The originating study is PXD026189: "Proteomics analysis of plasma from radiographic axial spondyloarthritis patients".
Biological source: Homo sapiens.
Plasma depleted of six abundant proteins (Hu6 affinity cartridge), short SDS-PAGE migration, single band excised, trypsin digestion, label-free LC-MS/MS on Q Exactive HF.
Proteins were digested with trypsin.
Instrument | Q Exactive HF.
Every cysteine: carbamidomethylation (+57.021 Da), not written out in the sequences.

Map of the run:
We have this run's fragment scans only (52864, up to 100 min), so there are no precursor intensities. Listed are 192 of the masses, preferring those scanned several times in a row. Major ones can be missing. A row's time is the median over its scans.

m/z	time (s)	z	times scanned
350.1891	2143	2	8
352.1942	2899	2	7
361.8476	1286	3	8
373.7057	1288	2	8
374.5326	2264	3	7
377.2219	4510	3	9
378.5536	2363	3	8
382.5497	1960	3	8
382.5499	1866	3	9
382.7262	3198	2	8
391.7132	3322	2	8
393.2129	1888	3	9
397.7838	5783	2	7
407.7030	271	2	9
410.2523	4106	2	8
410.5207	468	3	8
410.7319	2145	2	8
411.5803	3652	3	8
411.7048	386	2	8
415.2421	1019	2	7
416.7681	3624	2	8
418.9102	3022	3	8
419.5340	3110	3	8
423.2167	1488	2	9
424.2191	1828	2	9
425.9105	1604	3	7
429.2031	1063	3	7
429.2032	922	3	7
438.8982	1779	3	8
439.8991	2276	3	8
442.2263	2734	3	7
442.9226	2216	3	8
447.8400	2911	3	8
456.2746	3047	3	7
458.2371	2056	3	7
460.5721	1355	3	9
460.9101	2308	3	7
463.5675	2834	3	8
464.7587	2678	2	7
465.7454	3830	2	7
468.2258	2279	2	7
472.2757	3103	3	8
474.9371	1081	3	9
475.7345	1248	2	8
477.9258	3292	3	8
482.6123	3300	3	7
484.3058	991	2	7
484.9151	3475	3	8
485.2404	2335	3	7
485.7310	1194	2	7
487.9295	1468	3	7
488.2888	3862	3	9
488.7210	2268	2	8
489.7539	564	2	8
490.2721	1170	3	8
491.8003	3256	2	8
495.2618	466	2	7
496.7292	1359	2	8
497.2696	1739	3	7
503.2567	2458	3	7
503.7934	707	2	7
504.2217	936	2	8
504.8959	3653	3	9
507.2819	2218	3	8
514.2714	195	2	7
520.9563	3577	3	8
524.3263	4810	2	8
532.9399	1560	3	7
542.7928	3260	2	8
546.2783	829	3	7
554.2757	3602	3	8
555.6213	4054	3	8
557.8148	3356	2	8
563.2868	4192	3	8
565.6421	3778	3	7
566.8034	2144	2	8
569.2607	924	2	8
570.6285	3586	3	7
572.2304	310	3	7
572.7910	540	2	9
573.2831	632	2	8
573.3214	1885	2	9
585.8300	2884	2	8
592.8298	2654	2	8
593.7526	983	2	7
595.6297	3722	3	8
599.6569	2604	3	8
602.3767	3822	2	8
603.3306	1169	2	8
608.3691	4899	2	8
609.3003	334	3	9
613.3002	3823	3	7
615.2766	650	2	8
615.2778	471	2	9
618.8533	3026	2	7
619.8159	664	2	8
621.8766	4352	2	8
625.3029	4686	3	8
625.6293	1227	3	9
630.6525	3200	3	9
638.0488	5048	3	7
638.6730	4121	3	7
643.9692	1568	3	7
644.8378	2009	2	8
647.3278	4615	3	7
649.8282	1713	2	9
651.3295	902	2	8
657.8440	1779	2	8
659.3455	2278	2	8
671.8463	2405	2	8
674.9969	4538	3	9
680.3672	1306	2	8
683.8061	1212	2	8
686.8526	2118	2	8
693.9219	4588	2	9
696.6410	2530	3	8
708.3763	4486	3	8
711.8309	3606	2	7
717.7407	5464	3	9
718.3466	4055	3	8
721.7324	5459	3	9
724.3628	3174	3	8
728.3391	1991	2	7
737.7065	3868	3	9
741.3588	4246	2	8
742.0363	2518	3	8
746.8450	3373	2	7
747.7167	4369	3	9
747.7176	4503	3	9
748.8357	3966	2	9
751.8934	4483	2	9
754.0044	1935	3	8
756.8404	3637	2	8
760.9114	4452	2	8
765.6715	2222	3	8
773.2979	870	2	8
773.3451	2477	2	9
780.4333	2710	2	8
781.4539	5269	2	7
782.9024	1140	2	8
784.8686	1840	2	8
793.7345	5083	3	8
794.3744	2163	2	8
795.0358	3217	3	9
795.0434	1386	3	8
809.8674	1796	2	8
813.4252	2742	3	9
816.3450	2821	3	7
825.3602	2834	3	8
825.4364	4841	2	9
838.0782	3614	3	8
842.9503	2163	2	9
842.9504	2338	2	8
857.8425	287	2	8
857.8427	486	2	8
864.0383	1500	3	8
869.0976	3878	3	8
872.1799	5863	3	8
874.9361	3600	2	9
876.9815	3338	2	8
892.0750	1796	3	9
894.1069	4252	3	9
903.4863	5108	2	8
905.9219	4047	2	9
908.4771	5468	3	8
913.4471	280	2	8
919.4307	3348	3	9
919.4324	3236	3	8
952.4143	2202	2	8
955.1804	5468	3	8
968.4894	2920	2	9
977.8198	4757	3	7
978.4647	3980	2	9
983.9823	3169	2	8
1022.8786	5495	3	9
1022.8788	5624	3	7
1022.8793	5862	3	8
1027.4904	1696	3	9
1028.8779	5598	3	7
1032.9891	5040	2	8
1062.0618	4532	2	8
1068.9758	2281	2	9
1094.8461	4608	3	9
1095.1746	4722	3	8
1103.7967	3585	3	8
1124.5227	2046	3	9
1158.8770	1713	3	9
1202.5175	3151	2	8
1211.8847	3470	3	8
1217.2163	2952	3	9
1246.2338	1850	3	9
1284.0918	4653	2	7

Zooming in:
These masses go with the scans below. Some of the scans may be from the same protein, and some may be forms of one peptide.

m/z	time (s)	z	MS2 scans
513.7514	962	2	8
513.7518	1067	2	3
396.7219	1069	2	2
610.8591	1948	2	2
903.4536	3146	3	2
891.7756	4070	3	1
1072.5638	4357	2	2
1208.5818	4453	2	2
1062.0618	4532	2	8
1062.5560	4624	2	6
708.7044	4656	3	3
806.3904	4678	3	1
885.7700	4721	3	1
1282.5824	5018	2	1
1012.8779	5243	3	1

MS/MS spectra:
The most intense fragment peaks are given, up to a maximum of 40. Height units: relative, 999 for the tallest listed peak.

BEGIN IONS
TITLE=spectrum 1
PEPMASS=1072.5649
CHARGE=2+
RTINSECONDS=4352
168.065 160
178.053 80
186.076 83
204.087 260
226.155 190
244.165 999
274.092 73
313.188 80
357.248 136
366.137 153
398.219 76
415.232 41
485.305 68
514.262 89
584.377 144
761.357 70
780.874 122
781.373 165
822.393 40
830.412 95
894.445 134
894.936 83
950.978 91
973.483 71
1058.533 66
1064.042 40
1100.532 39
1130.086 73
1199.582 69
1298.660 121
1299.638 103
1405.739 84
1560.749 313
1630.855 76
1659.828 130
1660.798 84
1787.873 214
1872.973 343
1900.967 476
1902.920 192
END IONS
Interpreted peaks: -
Peptide matches: no peptide assigned

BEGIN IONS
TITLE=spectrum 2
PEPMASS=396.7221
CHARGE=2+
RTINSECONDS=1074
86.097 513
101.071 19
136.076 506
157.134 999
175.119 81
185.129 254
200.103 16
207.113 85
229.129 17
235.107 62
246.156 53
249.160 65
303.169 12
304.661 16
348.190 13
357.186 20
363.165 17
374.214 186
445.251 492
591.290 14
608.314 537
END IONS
Interpreted peaks:
- 175.12: y1
- 246.16: y2
- 374.21: y3
- 445.25: y4
- 608.31: y5
- 304.66: y5++
- 185.13: b2
- 348.19: b3
- 229.13: y2-NH3
- 357.19: y3-NH3
- 591.29: y5-NH3
- 157.13: a2
- 200.10: int. AQ
- 207.11: int. YA-CO
- 235.11: int. YA
- 363.17: int. YAQ
- 86.10: Imm-L/I
- 101.07: Imm-Q
- 136.08: Imm-Y
Peptide matches: {"ALYAQAR": 0.99}
Protein: Inter-alpha-trypsin inhibitor heavy chain H2 (ITIH2, P19823)

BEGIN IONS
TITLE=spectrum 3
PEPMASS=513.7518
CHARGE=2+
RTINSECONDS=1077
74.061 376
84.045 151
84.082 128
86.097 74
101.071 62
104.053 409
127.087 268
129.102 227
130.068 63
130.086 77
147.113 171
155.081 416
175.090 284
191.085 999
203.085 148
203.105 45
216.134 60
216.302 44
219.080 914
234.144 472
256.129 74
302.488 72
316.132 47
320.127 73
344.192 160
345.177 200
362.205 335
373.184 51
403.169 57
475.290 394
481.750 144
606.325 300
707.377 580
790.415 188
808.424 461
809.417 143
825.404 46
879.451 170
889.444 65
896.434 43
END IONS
Interpreted peaks:
- 147.11: y1
- 234.14: y2
- 362.21: y3
- 475.29: y4
- 606.33: y5
- 707.38: y6
- 808.42: y7
- 879.45: y8
- 219.08: b2
- 320.13: b3
- 129.10: y1-H2O
- 130.09: y1-NH3
- 216.13: y2-H2O
- 344.19: y3-H2O
- 345.18: y3-NH3
- 790.42: y7-H2O
- 155.08: b2-CH4SO
- 256.13: b3-CH4SO
- 403.17: b4-H2O
- 191.09: a2
- 481.75: parent-CH4SO++
- 74.06: Imm-T
- 84.05: Imm-Q-NH3
- 84.08: Imm-K-NH3
- 86.10: Imm-L/I
- 101.07: Imm-Q
- 104.05: Imm-M
Peptide matches: {"M(ox)ATTMIQSK": 0.99}
Protein: Inter-alpha-trypsin inhibitor heavy chain H2 (ITIH2, P19823)

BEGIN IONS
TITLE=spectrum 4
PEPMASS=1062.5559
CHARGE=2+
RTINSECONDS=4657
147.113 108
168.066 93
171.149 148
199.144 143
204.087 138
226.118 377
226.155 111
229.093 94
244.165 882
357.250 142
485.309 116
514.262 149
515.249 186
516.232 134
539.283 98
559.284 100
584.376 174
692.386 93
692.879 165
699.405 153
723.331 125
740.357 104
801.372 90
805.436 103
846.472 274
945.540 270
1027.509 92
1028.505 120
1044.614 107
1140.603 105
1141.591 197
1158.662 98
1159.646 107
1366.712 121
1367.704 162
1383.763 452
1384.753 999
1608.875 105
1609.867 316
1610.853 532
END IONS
Interpreted peaks:
- 147.11: y1
- 244.17: y2
- 357.25: y3
- 485.31: y4
- 584.38: y5
- 699.41: y6
- 846.47: y7
- 945.54: y8
- 1044.61: y9
- 1159.65: y10
- 1384.75: y12
- 692.88: y12++
- 1609.87: y14
- 805.44: y14++
- 199.14: b2
- 515.25: b5
- 740.36: b7
- 226.16: y2-H2O
- 723.33: b7-NH3
- 171.15: a2
- 226.12: int. PQ
- 539.28: int. PQN(deam)VV
Peptide matches: {"VVNN(deam)SPQPQN(deam)VVFDVQIPK": 0.30, "VVN(deam)NSPQPQN(deam)VVFDVQIPK": 0.25, "VVNN(deam)SPQPQ(deam)NVVFDVQIPK": 0.15, "VVN(deam)NSPQPQ(deam)NVVFDVQIPK": 0.15}
Protein: Inter-alpha-trypsin inhibitor heavy chain H2 (ITIH2, P19823)

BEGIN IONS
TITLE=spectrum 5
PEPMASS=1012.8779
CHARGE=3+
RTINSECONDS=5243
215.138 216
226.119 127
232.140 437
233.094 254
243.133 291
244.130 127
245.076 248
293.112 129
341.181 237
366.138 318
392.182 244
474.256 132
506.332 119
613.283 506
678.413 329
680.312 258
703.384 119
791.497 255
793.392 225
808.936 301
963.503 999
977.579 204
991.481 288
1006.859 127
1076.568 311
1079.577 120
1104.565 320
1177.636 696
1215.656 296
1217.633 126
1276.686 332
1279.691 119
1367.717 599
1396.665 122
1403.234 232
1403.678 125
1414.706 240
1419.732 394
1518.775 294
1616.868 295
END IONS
Interpreted peaks:
- 232.14: y2
- 680.31: y5
- 793.39: y6
- 963.50: y8
- 1076.57: y9
- 1177.64: y10
- 1276.69: y11
- 1616.87: y14
- 808.94: y14++
- 1079.58: y19++
- 233.09: b2
- 991.48: b9
- 1104.57: b10
- 1217.63: b11
- 1419.73: b13
- 1006.86: parent-NH3+++
- 215.14: int. TI
- 244.13: int. DK
- 341.18: int. PDK
Peptide matches: {"MTMDKTGLLLLSDPDKVTIGLLFWDGR as its M+1 isotope": 0.90}
Protein: Inter-alpha-trypsin inhibitor heavy chain H4 (ITIH4, Q14624)

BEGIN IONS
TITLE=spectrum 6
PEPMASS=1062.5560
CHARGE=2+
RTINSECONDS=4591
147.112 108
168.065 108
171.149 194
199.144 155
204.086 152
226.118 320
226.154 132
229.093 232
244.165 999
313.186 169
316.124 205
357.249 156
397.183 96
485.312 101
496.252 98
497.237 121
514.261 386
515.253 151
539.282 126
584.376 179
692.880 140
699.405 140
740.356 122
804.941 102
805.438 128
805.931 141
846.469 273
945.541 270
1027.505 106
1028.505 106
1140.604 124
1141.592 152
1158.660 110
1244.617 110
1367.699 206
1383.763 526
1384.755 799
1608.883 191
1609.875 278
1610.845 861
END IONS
Interpreted peaks:
- 147.11: y1
- 244.17: y2
- 357.25: y3
- 485.31: y4
- 584.38: y5
- 699.41: y6
- 846.47: y7
- 945.54: y8
- 1158.66: y10
- 1384.76: y12
- 692.88: y12++
- 1610.85: y14
- 805.93: y14++
- 199.14: b2
- 313.19: b3
- 514.26: b5
- 740.36: b7
- 226.15: y2-H2O
- 496.25: b5-H2O
- 497.24: b5-NH3
- 171.15: a2
- 229.09: int. NN
- 316.12: int. NNS
- 539.28: int. PQ(deam)NVV
Peptide matches: {"VVNNSPQ(deam)PQ(deam)NVVFDVQIPK": 0.85, "VVNNSPQ(deam)PQN(deam)VVFDVQIPK": 0.05}
Protein: Inter-alpha-trypsin inhibitor heavy chain H2 (ITIH2, P19823)

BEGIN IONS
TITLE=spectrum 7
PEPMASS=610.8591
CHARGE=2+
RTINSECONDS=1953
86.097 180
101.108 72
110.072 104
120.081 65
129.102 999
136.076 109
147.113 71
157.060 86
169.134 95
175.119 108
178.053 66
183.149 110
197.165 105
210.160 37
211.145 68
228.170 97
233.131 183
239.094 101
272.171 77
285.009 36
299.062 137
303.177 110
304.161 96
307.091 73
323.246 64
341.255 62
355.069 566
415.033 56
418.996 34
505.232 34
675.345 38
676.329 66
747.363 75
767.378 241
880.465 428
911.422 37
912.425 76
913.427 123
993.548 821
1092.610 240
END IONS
Interpreted peaks:
- 147.11: y1
- 767.38: y8
- 880.47: y9
- 993.55: y10
- 1092.61: y11
- 228.17: b2
- 341.26: b3
- 129.10: y1-H2O
- 210.16: b2-H2O
- 211.15: b2-NH3
- 323.25: b3-H2O
- 101.11: a1
- 86.10: Imm-L/I
Peptide matches: {"KVLLM(ox)GKSGSGK": 0.90}
Protein: Ras-related GTP-binding protein A (RRAGA, Q7L523) (or a close relative)

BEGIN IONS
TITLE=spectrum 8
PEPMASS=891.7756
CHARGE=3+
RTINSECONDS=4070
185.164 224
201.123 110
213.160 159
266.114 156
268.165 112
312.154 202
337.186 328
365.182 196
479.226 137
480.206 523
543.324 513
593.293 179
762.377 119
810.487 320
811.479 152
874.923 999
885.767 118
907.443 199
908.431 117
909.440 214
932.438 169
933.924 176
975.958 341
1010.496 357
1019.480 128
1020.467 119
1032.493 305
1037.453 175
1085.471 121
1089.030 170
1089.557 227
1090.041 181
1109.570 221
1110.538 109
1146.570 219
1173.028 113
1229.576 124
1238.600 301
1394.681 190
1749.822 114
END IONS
Interpreted peaks:
- 909.44: y7
- 1010.50: y8
- 1109.57: y9
- 1238.60: y10
- 1394.68: y12
- 874.92: y15++
- 932.44: y16++
- 975.96: y17++
- 1032.49: y18++
- 1089.03: y19++
- 1146.57: y20++
- 266.11: b3-NH3
- 365.18: b4-NH3
- 479.23: b5-H2O
- 480.21: b5-NH3
- 593.29: b6-NH3
- 907.44: b9-H2O
- 908.43: b9-NH3
- 885.77: parent-H2O+++
- 201.12: int. LS
- 312.15: int. PVN(deam)
Peptide matches: {"QGPVN(deam)LLSDPEQGVEVTGQYEREK": 0.75, "Q(deam)GPVNLLSDPEQGVEVTGQYEREK": 0.10}
Protein: Inter-alpha-trypsin inhibitor heavy chain H4 (ITIH4, Q14624)

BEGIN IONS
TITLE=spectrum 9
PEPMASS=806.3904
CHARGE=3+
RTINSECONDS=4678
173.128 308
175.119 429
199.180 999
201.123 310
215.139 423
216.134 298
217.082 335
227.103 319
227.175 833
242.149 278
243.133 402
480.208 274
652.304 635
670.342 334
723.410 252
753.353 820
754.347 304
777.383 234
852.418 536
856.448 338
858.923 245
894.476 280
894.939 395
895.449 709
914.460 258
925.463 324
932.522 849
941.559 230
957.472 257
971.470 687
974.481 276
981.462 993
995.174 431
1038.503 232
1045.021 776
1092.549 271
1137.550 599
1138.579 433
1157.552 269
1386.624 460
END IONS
Interpreted peaks:
- 175.12: y1
- 652.30: y5
- 753.35: y6
- 852.42: y7
- 981.46: y8
- 1137.55: y10
- 925.46: b9
- 480.21: b5-NH3
Peptide matches: {"Q(deam)GPVNLLSDPEQGVEVTGQYER as its M+1 isotope": 0.60, "QGPVN(deam)LLSDPEQ(deam)GVEVTGQYER": 0.20, "Q(deam)GPVNLLSDPEQ(deam)GVEVTGQYER": 0.05}
Protein: Inter-alpha-trypsin inhibitor heavy chain H4 (ITIH4, Q14624)

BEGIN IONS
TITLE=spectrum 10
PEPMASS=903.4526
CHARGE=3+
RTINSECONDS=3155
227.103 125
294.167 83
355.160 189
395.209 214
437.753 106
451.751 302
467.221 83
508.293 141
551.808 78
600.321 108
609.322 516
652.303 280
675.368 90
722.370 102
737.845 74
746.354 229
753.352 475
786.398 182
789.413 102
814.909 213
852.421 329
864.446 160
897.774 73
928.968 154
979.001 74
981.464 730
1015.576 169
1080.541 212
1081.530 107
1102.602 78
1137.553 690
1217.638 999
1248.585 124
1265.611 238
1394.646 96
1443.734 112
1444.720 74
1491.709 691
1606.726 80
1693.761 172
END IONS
Interpreted peaks:
- 467.22: y3
- 652.30: y5
- 753.35: y6
- 852.42: y7
- 981.46: y8
- 1080.54: y9
- 1137.55: y10
- 1265.61: y11
- 1394.65: y12
- 1491.71: y13
- 746.35: y13++
- 1606.73: y14
- 1693.76: y15
- 294.17: b2
- 675.37: b6
- 789.41: b7
- 395.21: b7++
- 451.75: b8++
- 1015.58: b9
- 508.29: b9++
- 1102.60: b10
- 551.81: b10++
- 1217.64: b11
- 609.32: b11++
- 1443.73: b13
- 722.37: b13++
- 786.40: b14++
- 814.91: b15++
- 864.45: b16++
- 928.97: b17++
- 1248.59: y11-NH3
- 737.85: y13-NH3++
- 600.32: b11-H2O++
- 897.77: parent-NH3+++
- 227.10: int. PE
- 355.16: int. PEQ
Peptide matches: {"HRQGPVNLLSDPEQGVEVTGQYER": 0.99}
Protein: Inter-alpha-trypsin inhibitor heavy chain H4 (ITIH4, Q14624)

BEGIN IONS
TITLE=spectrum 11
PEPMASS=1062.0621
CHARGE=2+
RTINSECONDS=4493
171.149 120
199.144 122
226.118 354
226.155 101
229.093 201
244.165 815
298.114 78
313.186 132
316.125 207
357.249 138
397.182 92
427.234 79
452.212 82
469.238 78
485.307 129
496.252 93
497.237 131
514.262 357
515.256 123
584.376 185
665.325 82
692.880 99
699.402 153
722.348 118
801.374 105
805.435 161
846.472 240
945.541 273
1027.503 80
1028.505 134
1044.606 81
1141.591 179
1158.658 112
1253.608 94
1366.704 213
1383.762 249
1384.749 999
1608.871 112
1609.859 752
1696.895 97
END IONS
Relative to scan 6, the neutral mass is about 0.99 Da lighter. Recurring here: that scan's y4, y5, y6, y7, y8, y10, y12 and y12++. Moved by the same mass, divided by the ion's charge: that scan's y14 to 1609.86, y14++ to 805.44.
Interpreted peaks:
- 244.17: y2
- 357.25: y3
- 485.31: y4
- 584.38: y5
- 699.40: y6
- 846.47: y7
- 945.54: y8
- 1044.61: y9
- 1158.66: y10
- 1384.75: y12
- 692.88: y12++
- 1609.86: y14
- 805.44: y14++
- 1696.90: y15
- 199.14: b2
- 313.19: b3
- 427.23: b4
- 514.26: b5
- 226.16: y2-H2O
- 496.25: b5-H2O
- 497.24: b5-NH3
- 722.35: b7-NH3
- 171.15: a2
- 226.12: int. PQ
- 229.09: int. NN
- 298.11: int. NNS-H2O
- 316.13: int. NNS
- 452.21: int. PQPQ(deam)
- 665.33: int. PQPQ(deam)NV
Peptide matches: {"VVNNSPQPQ(deam)NVVFDVQIPK": 0.85, "VVNNSPQPQN(deam)VVFDVQIPK": 0.05}
Protein: Inter-alpha-trypsin inhibitor heavy chain H2 (ITIH2, P19823)

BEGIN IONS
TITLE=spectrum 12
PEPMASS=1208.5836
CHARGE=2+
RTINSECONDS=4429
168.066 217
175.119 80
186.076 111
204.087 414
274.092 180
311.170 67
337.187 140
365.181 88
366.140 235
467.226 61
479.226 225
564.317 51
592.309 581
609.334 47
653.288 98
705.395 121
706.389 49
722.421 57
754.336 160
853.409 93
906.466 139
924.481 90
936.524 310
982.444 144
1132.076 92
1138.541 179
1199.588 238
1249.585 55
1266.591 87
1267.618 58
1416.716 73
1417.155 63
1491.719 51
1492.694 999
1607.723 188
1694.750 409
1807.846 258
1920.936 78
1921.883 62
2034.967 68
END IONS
Interpreted peaks:
- 175.12: y1
- 467.23: y3
- 653.29: y5
- 754.34: y6
- 853.41: y7
- 982.44: y8
- 1138.54: y10
- 1266.59: y11
- 1492.69: y13
- 1607.72: y14
- 1694.75: y15
- 1807.85: y16
- 1920.94: y17
- 2034.97: y18
- 609.33: b6
- 722.42: b7
- 924.48: b9
- 1249.59: y11-NH3
- 365.18: b4-NH3
- 479.23: b5-NH3
- 592.31: b6-NH3
- 705.40: b7-NH3
- 906.47: b9-H2O
- 1416.72: b14-H2O
- 1199.59: parent-H2O++
- 311.17: int. PVN
Peptide matches: {"QGPVNLLSDPEQGVEVTGQ(deam)YER": 0.95}
Protein: Inter-alpha-trypsin inhibitor heavy chain H4 (ITIH4, Q14624)

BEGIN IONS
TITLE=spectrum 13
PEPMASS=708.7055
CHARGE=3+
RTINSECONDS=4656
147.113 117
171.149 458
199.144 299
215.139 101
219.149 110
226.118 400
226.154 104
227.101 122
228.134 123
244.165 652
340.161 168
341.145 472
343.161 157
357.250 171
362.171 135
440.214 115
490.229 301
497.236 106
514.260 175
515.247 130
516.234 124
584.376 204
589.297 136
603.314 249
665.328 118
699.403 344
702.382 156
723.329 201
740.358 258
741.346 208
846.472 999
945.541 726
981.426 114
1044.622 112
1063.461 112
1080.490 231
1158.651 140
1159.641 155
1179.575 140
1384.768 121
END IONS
Interpreted peaks:
- 147.11: y1
- 244.17: y2
- 357.25: y3
- 584.38: y5
- 699.40: y6
- 846.47: y7
- 945.54: y8
- 1158.65: y10
- 199.14: b2
- 515.25: b5
- 740.36: b7
- 1080.49: b10
- 1179.58: b11
- 226.15: y2-H2O
- 497.24: b5-H2O
- 723.33: b7-NH3
- 1063.46: b10-NH3
- 171.15: a2
- 226.12: int. PQ
- 227.10: int. PQ(deam)
- 228.13: int. VQ
- 341.15: int. PQ(deam)N
- 343.16: int. Q(deam)NV
- 362.17: int. VFD
- 440.21: int. PQ(deam)NV
- 490.23: int. FDVQ
- 665.33: int. PQPQ(deam)NV
Peptide matches: {"VVN(deam)NSPQPQ(deam)NVVFDVQIPK": 0.20, "VVNN(deam)SPQPQ(deam)NVVFDVQIPK": 0.15, "VVN(deam)NSPQPQN(deam)VVFDVQIPK": 0.15, "VVNN(deam)SPQPQN(deam)VVFDVQIPK": 0.15}
Protein: Inter-alpha-trypsin inhibitor heavy chain H2 (ITIH2, P19823), if the peptide is right

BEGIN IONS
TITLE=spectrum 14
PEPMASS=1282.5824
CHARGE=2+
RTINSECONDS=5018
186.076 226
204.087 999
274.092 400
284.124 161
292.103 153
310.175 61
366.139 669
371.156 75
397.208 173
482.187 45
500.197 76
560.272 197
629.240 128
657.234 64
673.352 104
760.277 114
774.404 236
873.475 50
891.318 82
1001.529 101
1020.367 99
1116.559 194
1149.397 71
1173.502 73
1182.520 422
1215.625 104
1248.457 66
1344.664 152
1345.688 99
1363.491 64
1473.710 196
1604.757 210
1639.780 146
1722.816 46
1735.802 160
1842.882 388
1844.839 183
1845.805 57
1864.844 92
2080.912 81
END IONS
Interpreted peaks:
- 310.18: y2
- 397.21: y3
- 560.27: y4
- 673.35: y5
- 774.40: y6
- 873.48: y7
- 1001.53: y8
- 1116.56: y9
- 1215.63: y10
- 1344.66: y11
- 1473.71: y12
- 1604.76: y13
- 1735.80: y14
- 1864.84: y15
- 2080.91: y17
- 1182.52: y20++
- 1173.50: y20-H2O++
- 284.12: int. PGE
- 371.16: int. PGES
- 500.20: int. PGESE
- 629.24: int. PGESEE
Peptide matches: {"SLPGESEEMMEEVDQVTLYSYK": 0.90}
Protein: Inter-alpha-trypsin inhibitor heavy chain H2 (ITIH2, P19823)

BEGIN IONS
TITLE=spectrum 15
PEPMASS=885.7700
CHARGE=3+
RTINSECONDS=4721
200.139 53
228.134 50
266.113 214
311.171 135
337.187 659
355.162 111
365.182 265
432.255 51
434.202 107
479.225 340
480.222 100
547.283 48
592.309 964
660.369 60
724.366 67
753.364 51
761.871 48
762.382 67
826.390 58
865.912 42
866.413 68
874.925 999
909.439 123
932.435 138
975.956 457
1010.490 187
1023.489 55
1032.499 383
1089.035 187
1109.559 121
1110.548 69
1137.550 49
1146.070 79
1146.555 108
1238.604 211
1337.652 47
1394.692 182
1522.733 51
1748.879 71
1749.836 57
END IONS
Interpreted peaks:
- 432.26: y3
- 724.37: y5
- 909.44: y7
- 1010.49: y8
- 1109.56: y9
- 1238.60: y10
- 1337.65: y11
- 1394.69: y12
- 1522.73: y13
- 761.87: y13++
- 826.39: y14++
- 874.93: y15++
- 932.44: y16++
- 975.96: y17++
- 1032.50: y18++
- 1089.04: y19++
- 1146.07: y20++
- 266.11: b3
- 365.18: b4
- 479.23: b5
- 592.31: b6
- 753.36: y13-NH3++
- 865.91: y15-H2O++
- 866.41: y15-NH3++
- 1023.49: y18-H2O++
- 1137.55: y20-NH3++
- 337.19: a4
- 200.14: int. NL-CO
- 228.13: int. NL
- 311.17: int. PVN
- 355.16: int. PEQ
Peptide matches: {"(pyro)-QGPVNLLSDPEQGVEVTGQYEREK": 0.99}
Protein: Inter-alpha-trypsin inhibitor heavy chain H4 (ITIH4, Q14624)

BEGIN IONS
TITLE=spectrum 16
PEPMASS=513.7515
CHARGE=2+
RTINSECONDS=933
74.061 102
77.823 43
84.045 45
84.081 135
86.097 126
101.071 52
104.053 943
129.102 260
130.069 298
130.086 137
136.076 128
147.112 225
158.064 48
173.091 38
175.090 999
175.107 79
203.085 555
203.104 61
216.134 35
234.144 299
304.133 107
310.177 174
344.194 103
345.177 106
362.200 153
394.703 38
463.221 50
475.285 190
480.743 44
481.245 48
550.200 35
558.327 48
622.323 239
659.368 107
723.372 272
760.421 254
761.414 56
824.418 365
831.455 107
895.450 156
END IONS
Same precursor as scan 3, but 2 min earlier. A modification may sit on another residue here, which would move the fragments between the two sites. Shared peaks include scan 3's y1, y2, y3 and y4.
Interpreted peaks:
- 147.11: y1
- 234.14: y2
- 362.20: y3
- 475.29: y4
- 622.32: y5
- 723.37: y6
- 824.42: y7
- 895.45: y8
- 203.09: b2
- 304.13: b3
- 129.10: y1-H2O
- 130.09: y1-NH3
- 216.13: y2-H2O
- 344.19: y3-H2O
- 345.18: y3-NH3
- 558.33: y5-CH4SO
- 659.37: y6-CH4SO
- 760.42: y7-CH4SO
- 831.46: y8-CH4SO
- 175.09: a2
- 173.09: int. AT
- 175.11: int. TT-CO
- 203.10: int. TT
- 463.22: int. TTM(ox)I
- 74.06: Imm-T
- 84.05: Imm-Q-NH3
- 84.08: Imm-K-NH3
- 86.10: Imm-L/I
- 101.07: Imm-Q
- 104.05: Imm-M
Peptide matches: {"MATTM(ox)IQSK": 0.99}
Protein: Inter-alpha-trypsin inhibitor heavy chain H2 (ITIH2, P19823)

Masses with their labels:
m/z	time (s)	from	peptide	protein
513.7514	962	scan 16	MATTM(ox)IQSK	ITIH2
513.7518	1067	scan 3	M(ox)ATTMIQSK	ITIH2
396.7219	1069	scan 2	ALYAQAR	ITIH2
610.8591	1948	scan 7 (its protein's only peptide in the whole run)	KVLLM(ox)GKSGSGK	RRAGA (or a close relative) (rests on one peptide)
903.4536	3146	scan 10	HRQGPVNLLSDPEQGVEVTGQYER	ITIH4
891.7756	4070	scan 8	QGPVN(deam)LLSDPEQGVEVTGQYEREK (site uncertain)	ITIH4
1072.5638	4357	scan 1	unknown	-
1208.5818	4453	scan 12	QGPVNLLSDPEQGVEVTGQ(deam)YER	ITIH4
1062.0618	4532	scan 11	VVNNSPQPQ(deam)NVVFDVQIPK (site uncertain)	ITIH2
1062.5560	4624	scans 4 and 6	VVNNSPQ(deam)PQ(deam)NVVFDVQIPK (site uncertain)	ITIH2
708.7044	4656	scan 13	VVN(deam)NSPQPQ(deam)NVVFDVQIPK (only a guess)	ITIH2, if the peptide is right
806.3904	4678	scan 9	Q(deam)GPVNLLSDPEQGVEVTGQYER as its M+1 isotope (modification uncertain)	ITIH4
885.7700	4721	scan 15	(pyro)-QGPVNLLSDPEQGVEVTGQYEREK	ITIH4
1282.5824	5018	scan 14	SLPGESEEMMEEVDQVTLYSYK	ITIH2
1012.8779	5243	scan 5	MTMDKTGLLLLSDPDKVTIGLLFWDGR as its M+1 isotope	ITIH4

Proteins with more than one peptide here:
- Scans 2, 3, 4, 6, 11, 14 and 16: 4 peptides of Inter-alpha-trypsin inhibitor heavy chain H2 (ITIH2, P19823). These scans cover residues 55-76, 85-112 and 140-146 of its 946 residues. Scan 13 may belong here too.
- Scans 5, 8, 9, 10, 12 and 15: 4 peptides of Inter-alpha-trypsin inhibitor heavy chain H4 (ITIH4, Q14624). These scans cover residues 752-777 and 827-853 of its 930 residues.